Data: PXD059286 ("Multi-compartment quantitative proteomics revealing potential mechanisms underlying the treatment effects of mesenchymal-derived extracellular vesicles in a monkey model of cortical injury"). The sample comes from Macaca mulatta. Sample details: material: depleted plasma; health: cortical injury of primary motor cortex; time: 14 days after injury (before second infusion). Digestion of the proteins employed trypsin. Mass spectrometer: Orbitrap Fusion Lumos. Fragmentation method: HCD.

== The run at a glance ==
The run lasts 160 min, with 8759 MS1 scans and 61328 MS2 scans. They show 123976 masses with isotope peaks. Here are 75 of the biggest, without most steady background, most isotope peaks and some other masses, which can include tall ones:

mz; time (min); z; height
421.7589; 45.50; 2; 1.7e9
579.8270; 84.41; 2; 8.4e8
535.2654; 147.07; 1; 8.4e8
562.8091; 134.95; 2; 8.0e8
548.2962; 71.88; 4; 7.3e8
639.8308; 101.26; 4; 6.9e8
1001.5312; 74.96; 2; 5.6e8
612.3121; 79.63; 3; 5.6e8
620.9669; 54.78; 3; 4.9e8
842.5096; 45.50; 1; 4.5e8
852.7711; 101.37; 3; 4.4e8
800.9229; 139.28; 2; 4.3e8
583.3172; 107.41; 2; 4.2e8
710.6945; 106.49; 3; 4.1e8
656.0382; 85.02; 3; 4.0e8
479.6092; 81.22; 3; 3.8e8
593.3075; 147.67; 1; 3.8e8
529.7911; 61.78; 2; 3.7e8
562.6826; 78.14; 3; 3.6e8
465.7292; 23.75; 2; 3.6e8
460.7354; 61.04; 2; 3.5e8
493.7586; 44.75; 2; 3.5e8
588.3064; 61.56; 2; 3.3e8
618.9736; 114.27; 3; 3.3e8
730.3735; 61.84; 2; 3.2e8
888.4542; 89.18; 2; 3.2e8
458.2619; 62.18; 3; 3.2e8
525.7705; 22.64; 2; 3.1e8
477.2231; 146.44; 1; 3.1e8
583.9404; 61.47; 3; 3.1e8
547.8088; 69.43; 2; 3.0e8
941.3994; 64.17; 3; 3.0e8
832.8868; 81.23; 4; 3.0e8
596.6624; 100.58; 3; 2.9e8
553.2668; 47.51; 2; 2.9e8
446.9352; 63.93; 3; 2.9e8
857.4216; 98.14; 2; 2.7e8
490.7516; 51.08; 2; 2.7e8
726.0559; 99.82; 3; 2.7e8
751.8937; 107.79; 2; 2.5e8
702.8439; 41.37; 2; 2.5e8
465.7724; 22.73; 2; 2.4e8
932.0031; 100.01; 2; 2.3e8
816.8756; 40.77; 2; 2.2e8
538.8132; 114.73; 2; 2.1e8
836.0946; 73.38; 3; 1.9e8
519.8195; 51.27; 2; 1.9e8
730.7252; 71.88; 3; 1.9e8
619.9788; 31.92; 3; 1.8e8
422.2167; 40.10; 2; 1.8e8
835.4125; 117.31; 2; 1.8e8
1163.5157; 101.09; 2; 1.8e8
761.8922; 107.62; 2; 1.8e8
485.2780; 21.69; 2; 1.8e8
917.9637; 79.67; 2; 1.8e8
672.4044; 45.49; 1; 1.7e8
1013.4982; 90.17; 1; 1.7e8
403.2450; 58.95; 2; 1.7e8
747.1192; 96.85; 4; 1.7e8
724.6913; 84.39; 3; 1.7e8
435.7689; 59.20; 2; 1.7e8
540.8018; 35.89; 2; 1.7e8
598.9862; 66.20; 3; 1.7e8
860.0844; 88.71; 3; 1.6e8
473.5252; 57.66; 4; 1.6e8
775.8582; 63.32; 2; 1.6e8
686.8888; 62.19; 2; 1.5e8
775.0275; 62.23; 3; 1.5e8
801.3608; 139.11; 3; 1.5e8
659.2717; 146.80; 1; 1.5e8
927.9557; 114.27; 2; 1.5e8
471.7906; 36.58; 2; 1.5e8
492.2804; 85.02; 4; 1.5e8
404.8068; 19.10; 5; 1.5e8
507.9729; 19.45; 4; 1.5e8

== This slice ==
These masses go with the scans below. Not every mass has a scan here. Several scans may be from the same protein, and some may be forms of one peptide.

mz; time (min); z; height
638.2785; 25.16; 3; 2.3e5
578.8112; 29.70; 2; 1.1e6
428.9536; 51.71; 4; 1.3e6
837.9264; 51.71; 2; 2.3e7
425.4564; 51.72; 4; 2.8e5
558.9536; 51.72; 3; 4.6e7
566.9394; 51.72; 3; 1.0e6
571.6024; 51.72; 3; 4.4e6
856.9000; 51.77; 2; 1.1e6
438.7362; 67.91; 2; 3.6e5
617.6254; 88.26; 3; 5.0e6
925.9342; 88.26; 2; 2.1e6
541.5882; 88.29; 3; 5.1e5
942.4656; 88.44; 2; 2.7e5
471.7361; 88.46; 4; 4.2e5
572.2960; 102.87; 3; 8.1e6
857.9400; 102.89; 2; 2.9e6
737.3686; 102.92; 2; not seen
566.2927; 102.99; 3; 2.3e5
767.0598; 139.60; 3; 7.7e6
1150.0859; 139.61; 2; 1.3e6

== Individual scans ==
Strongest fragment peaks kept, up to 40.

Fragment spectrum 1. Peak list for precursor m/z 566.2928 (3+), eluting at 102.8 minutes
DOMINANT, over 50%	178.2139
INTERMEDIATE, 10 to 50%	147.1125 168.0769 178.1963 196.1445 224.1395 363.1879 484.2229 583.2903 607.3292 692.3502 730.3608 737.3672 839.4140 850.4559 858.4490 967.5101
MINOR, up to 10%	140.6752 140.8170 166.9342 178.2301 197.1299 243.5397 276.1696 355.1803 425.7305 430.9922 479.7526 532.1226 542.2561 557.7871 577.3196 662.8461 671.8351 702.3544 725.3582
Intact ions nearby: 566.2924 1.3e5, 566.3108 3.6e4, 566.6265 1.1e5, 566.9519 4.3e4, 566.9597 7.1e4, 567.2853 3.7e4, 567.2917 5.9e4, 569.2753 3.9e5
Peak labels: no assignments
Likeliest peptide: unassigned

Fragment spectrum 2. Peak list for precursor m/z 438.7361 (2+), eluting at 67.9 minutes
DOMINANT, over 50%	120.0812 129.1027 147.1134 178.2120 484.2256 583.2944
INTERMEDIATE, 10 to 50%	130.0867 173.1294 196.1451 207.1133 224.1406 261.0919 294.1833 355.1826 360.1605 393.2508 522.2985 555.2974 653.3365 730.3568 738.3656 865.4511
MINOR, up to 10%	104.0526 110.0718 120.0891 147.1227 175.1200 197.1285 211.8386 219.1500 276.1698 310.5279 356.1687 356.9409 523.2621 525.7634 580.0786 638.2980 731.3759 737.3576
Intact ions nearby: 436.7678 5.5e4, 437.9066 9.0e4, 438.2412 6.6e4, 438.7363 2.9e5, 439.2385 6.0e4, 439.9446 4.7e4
Peak labels: no assignments
Likeliest peptide: not identified

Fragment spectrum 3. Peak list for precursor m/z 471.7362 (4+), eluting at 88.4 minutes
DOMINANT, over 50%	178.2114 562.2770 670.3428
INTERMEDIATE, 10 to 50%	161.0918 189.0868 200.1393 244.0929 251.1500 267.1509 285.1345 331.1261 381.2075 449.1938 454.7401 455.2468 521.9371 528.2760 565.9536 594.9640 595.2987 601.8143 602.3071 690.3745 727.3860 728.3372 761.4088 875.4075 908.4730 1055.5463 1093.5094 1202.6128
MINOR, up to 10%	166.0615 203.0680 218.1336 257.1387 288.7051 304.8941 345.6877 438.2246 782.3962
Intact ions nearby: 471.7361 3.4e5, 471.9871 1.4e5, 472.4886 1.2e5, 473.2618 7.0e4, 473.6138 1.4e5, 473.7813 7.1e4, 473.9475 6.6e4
Peak labels:
449.1938  y3
562.2770  y4
690.3745  y5
345.6877  y5++
761.4088  y6
381.2075  y6++
908.4730  y7
454.7401  y7++
1055.5463  y8
528.2760  y8++
1202.6128  y9
601.8143  y9++
670.3428  y10++
565.9536  y13+++
594.9640  y14+++
189.0868  b2
782.3962  y12-NH3++
161.0918  a2
200.1393  int(AK)
203.0680  int(SD)
244.0929  int(DQ)
251.1500  int(IH)
257.1387  int(HF-CO)
285.1345  int(HF)
331.1261  int(SDQ)
595.2987  y14+++ M+1
Likeliest peptide: TSDQIHFFFAKLNC[Carbamidomethyl]R
Posterior probability: 0.99
Protein: Antithrombin-III (SERPINC1, A0N066)

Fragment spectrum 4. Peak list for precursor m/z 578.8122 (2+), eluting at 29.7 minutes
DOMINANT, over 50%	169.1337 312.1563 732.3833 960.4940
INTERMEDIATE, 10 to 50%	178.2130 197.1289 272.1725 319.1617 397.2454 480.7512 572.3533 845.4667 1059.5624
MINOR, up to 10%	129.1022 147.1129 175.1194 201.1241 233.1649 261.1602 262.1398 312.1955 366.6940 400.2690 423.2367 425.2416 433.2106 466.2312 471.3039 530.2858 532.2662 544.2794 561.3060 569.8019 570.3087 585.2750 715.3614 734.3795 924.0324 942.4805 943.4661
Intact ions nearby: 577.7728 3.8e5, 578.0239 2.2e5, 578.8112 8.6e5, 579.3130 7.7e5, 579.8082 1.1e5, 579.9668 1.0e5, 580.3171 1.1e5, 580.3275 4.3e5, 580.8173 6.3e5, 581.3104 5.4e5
Peak labels:
175.1194  y1
272.1725  y2
400.2690  y3
471.3039  y4
572.3533  y5
732.3833  y6
366.6940  y6++
845.4667  y7
423.2367  y7++
960.4940  y8
480.7512  y8++
1059.5624  y9
530.2858  y9++
197.1289  b2
312.1563  b3
425.2416  b4
585.2750  b5
715.3614  y6-NH3
942.4805  y8-H2O
943.4661  y8-NH3
169.1337  a2
397.2454  a4
569.8019  prec-H2O++
570.3087  prec-H2O++ M+1
Likeliest peptide: PVDIC[Carbamidomethyl]TAKPR
Posterior probability: 0.99
Protein: Antithrombin-III (SERPINC1, A0N066)

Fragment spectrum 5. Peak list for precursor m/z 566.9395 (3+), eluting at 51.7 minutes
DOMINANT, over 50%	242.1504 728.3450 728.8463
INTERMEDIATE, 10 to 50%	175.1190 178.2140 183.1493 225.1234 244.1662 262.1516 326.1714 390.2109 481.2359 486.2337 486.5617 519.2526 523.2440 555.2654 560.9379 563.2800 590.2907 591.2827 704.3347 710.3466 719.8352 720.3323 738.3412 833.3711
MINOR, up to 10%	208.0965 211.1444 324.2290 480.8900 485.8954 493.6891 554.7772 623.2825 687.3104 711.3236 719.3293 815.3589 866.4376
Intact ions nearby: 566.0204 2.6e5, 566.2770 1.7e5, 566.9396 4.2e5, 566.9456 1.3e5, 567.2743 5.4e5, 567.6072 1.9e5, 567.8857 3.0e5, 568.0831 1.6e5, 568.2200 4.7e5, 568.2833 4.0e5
Peak labels:
175.1190  y1
262.1516  y2
390.2109  y3
519.2526  y4
590.2907  y5
704.3347  y6
833.3711  y7
481.2359  y8++
554.7772  y9++
486.5617  y12+++
242.1504  b2
738.3412  b6
866.4376  b7
555.2654  b9++
719.3293  b12++
687.3104  y6-NH3
815.3589  y7-H2O
225.1234  b2-NH3
720.3323  b6-H2O
710.3466  a6
560.9379  prec-H2O+++
183.1493  int(PL-CO)
211.1444  int(PL)
Likeliest peptide: LQPLDFKENAEQSR with an aluminium ion in place of three protons (+23.958 Da); the site is not settled
Posterior probability: 0.90
Protein: Antithrombin-III (SERPINC1, A0N066)

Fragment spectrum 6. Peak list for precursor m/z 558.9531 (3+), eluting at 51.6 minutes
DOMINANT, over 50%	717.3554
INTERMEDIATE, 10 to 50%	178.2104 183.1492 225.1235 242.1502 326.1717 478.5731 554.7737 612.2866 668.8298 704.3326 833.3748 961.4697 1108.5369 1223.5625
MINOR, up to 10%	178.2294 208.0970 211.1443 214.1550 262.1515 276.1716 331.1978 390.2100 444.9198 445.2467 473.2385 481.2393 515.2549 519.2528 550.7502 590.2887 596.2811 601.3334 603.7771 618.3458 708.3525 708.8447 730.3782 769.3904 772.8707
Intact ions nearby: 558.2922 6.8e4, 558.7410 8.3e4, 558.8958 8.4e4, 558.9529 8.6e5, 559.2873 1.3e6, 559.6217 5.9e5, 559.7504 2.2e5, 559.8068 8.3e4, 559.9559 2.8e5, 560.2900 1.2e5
Relative to scan 5, this peptide measures about 23.96 Da lighter. Shared peaks include that scan's y2, y3, y4, y5, y6, y7, y8++ and y9++. Moved by the same mass, divided by the ion's charge: that scan's y12+++ to 478.5731.
Peak labels:
262.1515  y2
390.2100  y3
519.2528  y4
590.2887  y5
704.3326  y6
833.3748  y7
961.4697  y8
481.2393  y8++
1108.5369  y9
554.7737  y9++
1223.5625  y10
612.2866  y10++
668.8298  y11++
717.3554  y12++
478.5731  y12+++
242.1502  b2
603.7771  y10-NH3++
708.3525  y12-H2O++
708.8447  y12-NH3++
772.8707  y13-NH3++
225.1235  b2-NH3
214.1550  a2
183.1492  int(PL-CO)
211.1443  int(PL)
276.1716  int(FK)
326.1717  int(PLD)
473.2385  int(PLDF)
601.3334  int(PLDFK)
730.3782  int(PLDFKE)
Likeliest peptide: LQPLDFKENAEQSR
Posterior probability: 0.99
Protein: Antithrombin-III (SERPINC1, A0N066)

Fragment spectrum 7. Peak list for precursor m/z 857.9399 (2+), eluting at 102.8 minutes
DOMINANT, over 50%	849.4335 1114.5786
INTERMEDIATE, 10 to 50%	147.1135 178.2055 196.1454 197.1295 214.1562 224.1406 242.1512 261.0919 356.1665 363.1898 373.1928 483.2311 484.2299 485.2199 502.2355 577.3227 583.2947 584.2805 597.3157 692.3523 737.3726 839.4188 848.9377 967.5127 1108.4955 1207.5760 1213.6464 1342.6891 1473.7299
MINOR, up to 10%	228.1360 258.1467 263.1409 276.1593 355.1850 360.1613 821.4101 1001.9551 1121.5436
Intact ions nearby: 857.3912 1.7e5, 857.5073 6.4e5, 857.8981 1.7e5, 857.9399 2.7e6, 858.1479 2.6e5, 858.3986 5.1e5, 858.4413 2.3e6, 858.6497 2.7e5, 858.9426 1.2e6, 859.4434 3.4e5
Peak labels:
147.1135  y1
276.1593  y2
363.1898  y3
577.3227  y5
692.3523  y6
839.4188  y7
967.5127  y8
1114.5786  y9
1213.6464  y10
1342.6891  y11
1473.7299  y12
737.3726  y12++
242.1512  b2
373.1928  b3
502.2355  b4
258.1467  y2-H2O
821.4101  y7-H2O
224.1406  b2-H2O
355.1850  b3-H2O
356.1665  b3-NH3
484.2299  b4-H2O
583.2947  b5-H2O
584.2805  b5-NH3
1121.5436  b9-NH3
214.1562  a2
848.9377  prec-H2O++
849.4335  prec-NH3++
261.0919  int(ME)
360.1613  int(MEV)
Likeliest peptide: QLMEVFKFDTISEK
Posterior probability: 0.99
Protein: Antithrombin-III (SERPINC1, A0N066)

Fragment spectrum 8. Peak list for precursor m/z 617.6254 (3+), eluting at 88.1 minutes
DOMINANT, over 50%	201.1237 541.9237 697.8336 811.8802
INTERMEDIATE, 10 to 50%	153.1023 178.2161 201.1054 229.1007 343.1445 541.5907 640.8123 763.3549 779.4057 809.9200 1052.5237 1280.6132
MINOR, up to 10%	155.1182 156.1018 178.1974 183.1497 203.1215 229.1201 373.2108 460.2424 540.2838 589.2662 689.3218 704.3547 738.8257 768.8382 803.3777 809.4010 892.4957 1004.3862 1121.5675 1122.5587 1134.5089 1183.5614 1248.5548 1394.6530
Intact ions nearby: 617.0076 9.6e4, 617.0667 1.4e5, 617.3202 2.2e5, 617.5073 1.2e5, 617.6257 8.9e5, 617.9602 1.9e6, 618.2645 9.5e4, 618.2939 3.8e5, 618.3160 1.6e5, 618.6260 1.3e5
Peak labels:
373.2108  y3
460.2424  y4
779.4057  y6
892.4957  y7
1052.5237  y8
1183.5614  y9
1280.6132  y10
640.8123  y10++
1394.6530  y11
697.8336  y11++
763.3549  y12++
811.8802  y13++
541.5907  y13+++
229.1201  b2
689.3218  y11-NH3++
803.3777  y13-NH3++
201.1237  a2
201.1054  int(PM-CO)
229.1007  int(PM)
343.1445  int(PMN)
541.9237  y13+++ M+1
Likeliest peptide: DIPMNPMC[Carbamidomethyl]IYRSPEK
Posterior probability: 0.99
Protein: Antithrombin-III (SERPINC1, A0N066)

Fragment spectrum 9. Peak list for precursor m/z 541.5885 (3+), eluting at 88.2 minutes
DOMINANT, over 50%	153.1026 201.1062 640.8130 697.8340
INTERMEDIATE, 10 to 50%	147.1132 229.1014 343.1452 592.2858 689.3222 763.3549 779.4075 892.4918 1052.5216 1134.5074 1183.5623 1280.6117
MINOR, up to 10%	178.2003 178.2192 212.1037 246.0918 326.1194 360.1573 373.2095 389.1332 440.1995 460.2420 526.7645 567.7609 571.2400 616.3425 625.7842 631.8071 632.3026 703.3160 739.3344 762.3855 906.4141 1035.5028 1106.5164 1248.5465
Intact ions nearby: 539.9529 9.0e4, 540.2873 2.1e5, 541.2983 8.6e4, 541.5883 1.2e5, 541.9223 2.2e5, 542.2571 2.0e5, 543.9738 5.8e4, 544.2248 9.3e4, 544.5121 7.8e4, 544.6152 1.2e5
Relative to scan 8, this peptide measures about 228.11 Da lighter. Shared peaks include that scan's y6, y7, y8, y9, y10, y10++, y11++ and y12++.
Peak labels:
147.1132  y1
373.2095  y3
460.2420  y4
616.3425  y5
779.4075  y6
892.4918  y7
1052.5216  y8
526.7645  y8++
1183.5623  y9
592.2858  y9++
1280.6117  y10
640.8130  y10++
697.8340  y11++
763.3549  y12++
229.1014  b2
343.1452  b3
440.1995  b4
571.2400  b5
625.7842  b10++
762.3855  y6-NH3
1035.5028  y8-NH3
631.8071  y10-H2O++
632.3026  y10-NH3++
689.3222  y11-NH3++
326.1194  b3-NH3
201.1062  a2
212.1037  int(NP)
246.0918  int(MN)
389.1332  int(PMC[Carbamidomethyl])
Likeliest peptide: PMNPMC[Carbamidomethyl]IYRSPEK
Posterior probability: 0.99
Protein: Antithrombin-III (SERPINC1, A0N066)

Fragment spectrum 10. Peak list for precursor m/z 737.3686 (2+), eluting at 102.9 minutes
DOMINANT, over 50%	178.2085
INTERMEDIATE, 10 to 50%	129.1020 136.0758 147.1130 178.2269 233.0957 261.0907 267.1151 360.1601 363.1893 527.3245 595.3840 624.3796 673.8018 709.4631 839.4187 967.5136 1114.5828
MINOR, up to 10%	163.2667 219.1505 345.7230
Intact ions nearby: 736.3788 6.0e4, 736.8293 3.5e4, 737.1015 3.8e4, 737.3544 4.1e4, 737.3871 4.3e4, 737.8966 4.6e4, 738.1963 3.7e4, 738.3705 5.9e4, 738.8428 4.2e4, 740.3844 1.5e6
Against scan 7, this peptide measures about 241.14 Da lighter. The peaks in common include scan 7's y1, y3, y7, y8 and y9. Moved by the same mass: that scan's b4 to 261.0907 (b2 here).
Peak labels:
147.1130  y1
363.1893  y3
839.4187  y7
967.5136  y8
1114.5828  y9
261.0907  b2
360.1601  b3
129.1020  y1-H2O
233.0957  a2
Likeliest peptide: MEVFKFDTISEK
Posterior probability: 0.99
Protein: Antithrombin-III (SERPINC1, A0N066)

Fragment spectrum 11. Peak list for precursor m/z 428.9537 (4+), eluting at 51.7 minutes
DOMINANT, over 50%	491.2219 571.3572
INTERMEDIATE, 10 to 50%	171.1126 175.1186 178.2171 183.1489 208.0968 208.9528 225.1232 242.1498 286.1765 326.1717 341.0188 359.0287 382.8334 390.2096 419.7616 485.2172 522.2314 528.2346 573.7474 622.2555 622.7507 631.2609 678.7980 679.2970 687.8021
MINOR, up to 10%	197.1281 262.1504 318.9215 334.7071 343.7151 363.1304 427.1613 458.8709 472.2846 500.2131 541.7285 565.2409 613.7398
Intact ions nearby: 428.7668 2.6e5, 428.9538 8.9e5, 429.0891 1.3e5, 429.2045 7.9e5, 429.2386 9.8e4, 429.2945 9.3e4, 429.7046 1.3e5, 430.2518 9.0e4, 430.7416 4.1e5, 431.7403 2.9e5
Relative to scan 6, the neutral mass is about 37.95 Da heavier. Recurring here: scan 6's b2, y2 and y3. Moved by the same mass, divided by the ion's charge: scan 6's y8++ to 500.2131, y9++ to 573.7474, y10++ to 631.2609, y11++ to 687.8021, y12+++ to 491.2219.
Peak labels:
175.1186  y1
262.1504  y2
390.2096  y3
500.2131  y8++
573.7474  y9++
382.8334  y9+++
631.2609  y10++
687.8021  y11++
458.8709  y11+++
491.2219  y12+++
242.1498  b2
427.1613  y7-H2O++
622.2555  y10-H2O++
622.7507  y10-NH3++
678.7980  y11-H2O++
225.1232  b2-NH3
326.1717  int(PLD)
679.2970  y11-H2O++ M+1
Likeliest peptide: LQPLDFKENAEQSR plus a calcium ion in place of two protons (+37.947 Da), site not determined
Posterior probability: 0.90
Protein: Antithrombin-III (SERPINC1, A0N066)

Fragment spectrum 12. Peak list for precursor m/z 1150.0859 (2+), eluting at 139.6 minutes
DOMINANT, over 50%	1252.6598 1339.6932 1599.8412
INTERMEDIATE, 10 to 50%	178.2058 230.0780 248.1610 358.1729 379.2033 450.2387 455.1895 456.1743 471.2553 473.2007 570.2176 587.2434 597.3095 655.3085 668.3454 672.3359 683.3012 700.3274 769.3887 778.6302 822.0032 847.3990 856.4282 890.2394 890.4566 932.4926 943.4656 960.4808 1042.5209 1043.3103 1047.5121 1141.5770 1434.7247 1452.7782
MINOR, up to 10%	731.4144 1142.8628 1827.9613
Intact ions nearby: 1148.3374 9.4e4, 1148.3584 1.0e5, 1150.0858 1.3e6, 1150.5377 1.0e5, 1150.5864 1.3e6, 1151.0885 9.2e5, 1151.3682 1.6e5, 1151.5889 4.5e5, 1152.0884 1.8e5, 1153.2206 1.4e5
Peak labels:
248.1610  y2
379.2033  y3
450.2387  y4
597.3095  y5
668.3454  y6
769.3887  y7
856.4282  y8
1042.5209  y10
1252.6598  y12
1339.6932  y13
1452.7782  y14
1599.8412  y15
230.0780  b2
358.1729  b3
473.2007  b4
587.2434  b5
700.3274  b6
847.3990  b7
960.4808  b8
1047.5121  b9
455.1895  b4-H2O
456.1743  b4-NH3
570.2176  b5-NH3
683.3012  b6-NH3
672.3359  a6
1141.5770  prec-NH3++
471.2553  int(KDNI)
Likeliest peptide: NDKDNIFLSPLSVSTAFAMTK
Posterior probability: 0.99
Protein: Antithrombin-III (SERPINC1, A0N066)

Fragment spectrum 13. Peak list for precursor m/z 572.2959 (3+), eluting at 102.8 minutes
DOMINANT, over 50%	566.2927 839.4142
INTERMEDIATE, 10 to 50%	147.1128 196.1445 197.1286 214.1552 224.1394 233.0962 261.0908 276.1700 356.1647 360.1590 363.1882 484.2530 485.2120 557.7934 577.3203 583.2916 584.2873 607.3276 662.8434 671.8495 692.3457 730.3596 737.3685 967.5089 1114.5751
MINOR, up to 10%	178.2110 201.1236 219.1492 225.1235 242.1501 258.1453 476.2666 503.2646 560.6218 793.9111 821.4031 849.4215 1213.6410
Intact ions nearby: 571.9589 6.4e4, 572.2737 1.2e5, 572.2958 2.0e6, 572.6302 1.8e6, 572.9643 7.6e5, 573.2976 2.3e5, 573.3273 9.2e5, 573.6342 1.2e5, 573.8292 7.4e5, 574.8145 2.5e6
Same neutral mass as scan 7, in a different charge state and at about the same time. Shared peaks include scan 7's y3, y5, y6, y7, y8, y9, y10 and y12++.
Peak labels:
147.1128  y1
363.1882  y3
476.2666  y4
577.3203  y5
692.3457  y6
839.4142  y7
967.5089  y8
1114.5751  y9
557.7934  y9++
1213.6410  y10
607.3276  y10++
671.8495  y11++
737.3685  y12++
793.9111  y13++
242.1501  b2
258.1453  y2-H2O
821.4031  y7-H2O
662.8434  y11-H2O++
224.1394  b2-H2O
225.1235  b2-NH3
356.1647  b3-NH3
583.2916  b5-H2O
730.3596  b6-H2O
503.2646  b8-H2O++
214.1552  a2
566.2927  prec-H2O+++
201.1236  int(IS)
233.0962  int(ME-CO)
261.0908  int(ME)
276.1700  int(FK)
360.1590  int(MEV)
Likeliest peptide: QLMEVFKFDTISEK
Posterior probability: 0.99
Protein: Antithrombin-III (SERPINC1, A0N066)

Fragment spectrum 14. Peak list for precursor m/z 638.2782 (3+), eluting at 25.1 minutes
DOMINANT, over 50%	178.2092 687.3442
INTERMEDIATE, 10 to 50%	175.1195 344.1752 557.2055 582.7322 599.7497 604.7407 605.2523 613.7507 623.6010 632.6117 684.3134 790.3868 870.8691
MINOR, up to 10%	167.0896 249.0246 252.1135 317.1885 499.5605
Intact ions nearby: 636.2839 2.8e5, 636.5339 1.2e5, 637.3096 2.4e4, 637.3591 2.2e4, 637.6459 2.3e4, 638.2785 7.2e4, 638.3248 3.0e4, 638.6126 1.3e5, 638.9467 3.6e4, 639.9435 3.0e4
Peak labels:
175.1195  y1
687.3442  y6
344.1752  y6++
684.3134  y12++
870.8691  y15++
557.2055  b10++
613.7507  b11++
604.7407  b11-H2O++
Likeliest peptide: ATEDEGSEQKIPEATNR, carrying a calcium ion in place of two protons (+37.947 Da) at an undetermined site
Posterior probability: 0.40
Runners-up: none of these (confidence 0.60)
Protein: Antithrombin-III (SERPINC1, A0N066), if the peptide is right

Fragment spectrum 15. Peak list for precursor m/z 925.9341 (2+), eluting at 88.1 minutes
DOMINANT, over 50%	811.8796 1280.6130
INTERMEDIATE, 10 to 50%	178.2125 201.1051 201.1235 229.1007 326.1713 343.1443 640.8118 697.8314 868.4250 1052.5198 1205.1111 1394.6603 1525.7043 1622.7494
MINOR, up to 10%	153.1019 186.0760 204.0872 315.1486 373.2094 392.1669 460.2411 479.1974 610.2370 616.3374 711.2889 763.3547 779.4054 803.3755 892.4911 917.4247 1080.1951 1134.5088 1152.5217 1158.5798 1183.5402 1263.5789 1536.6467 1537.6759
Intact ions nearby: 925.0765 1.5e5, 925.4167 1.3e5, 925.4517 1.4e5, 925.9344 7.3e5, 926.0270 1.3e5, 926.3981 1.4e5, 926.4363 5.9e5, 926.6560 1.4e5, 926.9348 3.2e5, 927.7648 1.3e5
The same neutral mass as scan 8, at another charge and at about the same time. The peaks in common include scan 8's y7, y8, y10, y10++, y11, y11++, y12++ and y13++.
Peak labels:
373.2094  y3
460.2411  y4
616.3374  y5
779.4054  y6
892.4911  y7
1052.5198  y8
1280.6130  y10
640.8118  y10++
1394.6603  y11
697.8314  y11++
1525.7043  y12
763.3547  y12++
1622.7494  y13
811.8796  y13++
868.4250  y14++
326.1713  b3
1263.5789  y10-NH3
201.1235  a2
917.4247  prec-NH3++
201.1051  int(PM-CO)
229.1007  int(PM)
343.1443  int(PMN)
Likeliest peptide: DIPMNPMC[Carbamidomethyl]IYRSPEK
Posterior probability: 0.99
Protein: Antithrombin-III (SERPINC1, A0N066)

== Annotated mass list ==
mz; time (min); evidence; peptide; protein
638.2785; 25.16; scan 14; ATEDEGSEQKIPEATNR with a calcium ion in place of two protons (+37.947 Da) (unlocalised) (only a guess); SERPINC1, if the peptide is right
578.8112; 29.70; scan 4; PVDIC[Carbamidomethyl]TAKPR; SERPINC1
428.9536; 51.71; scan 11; LQPLDFKENAEQSR and a calcium ion in place of two protons (+37.947 Da), position not fixed by the fragments; SERPINC1
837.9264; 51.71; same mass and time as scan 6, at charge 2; LQPLDFKENAEQSR; SERPINC1
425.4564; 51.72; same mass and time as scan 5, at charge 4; LQPLDFKENAEQSR and an aluminium ion in place of three protons (+23.958 Da), position not fixed by the fragments; SERPINC1
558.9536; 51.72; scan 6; LQPLDFKENAEQSR; SERPINC1
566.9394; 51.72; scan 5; LQPLDFKENAEQSR plus an aluminium ion in place of three protons (+23.958 Da), site not determined; SERPINC1
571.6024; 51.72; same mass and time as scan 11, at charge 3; LQPLDFKENAEQSR + a calcium ion in place of two protons (+37.947 Da) (site open); SERPINC1
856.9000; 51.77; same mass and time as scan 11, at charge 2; LQPLDFKENAEQSR with a calcium ion in place of two protons (+37.947 Da) (unlocalised); SERPINC1
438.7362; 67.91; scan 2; unassigned; -
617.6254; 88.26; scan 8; DIPMNPMC[Carbamidomethyl]IYRSPEK; SERPINC1
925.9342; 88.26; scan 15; DIPMNPMC[Carbamidomethyl]IYRSPEK; SERPINC1
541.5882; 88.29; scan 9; PMNPMC[Carbamidomethyl]IYRSPEK; SERPINC1
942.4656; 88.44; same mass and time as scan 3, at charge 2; TSDQIHFFFAKLNC[Carbamidomethyl]R; SERPINC1
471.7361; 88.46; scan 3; TSDQIHFFFAKLNC[Carbamidomethyl]R; SERPINC1
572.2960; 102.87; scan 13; QLMEVFKFDTISEK; SERPINC1
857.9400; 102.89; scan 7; QLMEVFKFDTISEK; SERPINC1
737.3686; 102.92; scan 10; MEVFKFDTISEK; SERPINC1
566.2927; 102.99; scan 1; unassigned; -
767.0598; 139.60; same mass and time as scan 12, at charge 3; NDKDNIFLSPLSVSTAFAMTK; SERPINC1
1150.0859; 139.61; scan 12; NDKDNIFLSPLSVSTAFAMTK; SERPINC1

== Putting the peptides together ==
- Scans 3, 4, 5, 6, 7, 8, 9, 10, 11, 12, 13 and 15: 8 peptides of Antithrombin-III (SERPINC1, A0N066). These scans cover residues 36-60, 103-123, 133-161 and 202-215 of its 464 residues. Scan 14 may belong here too.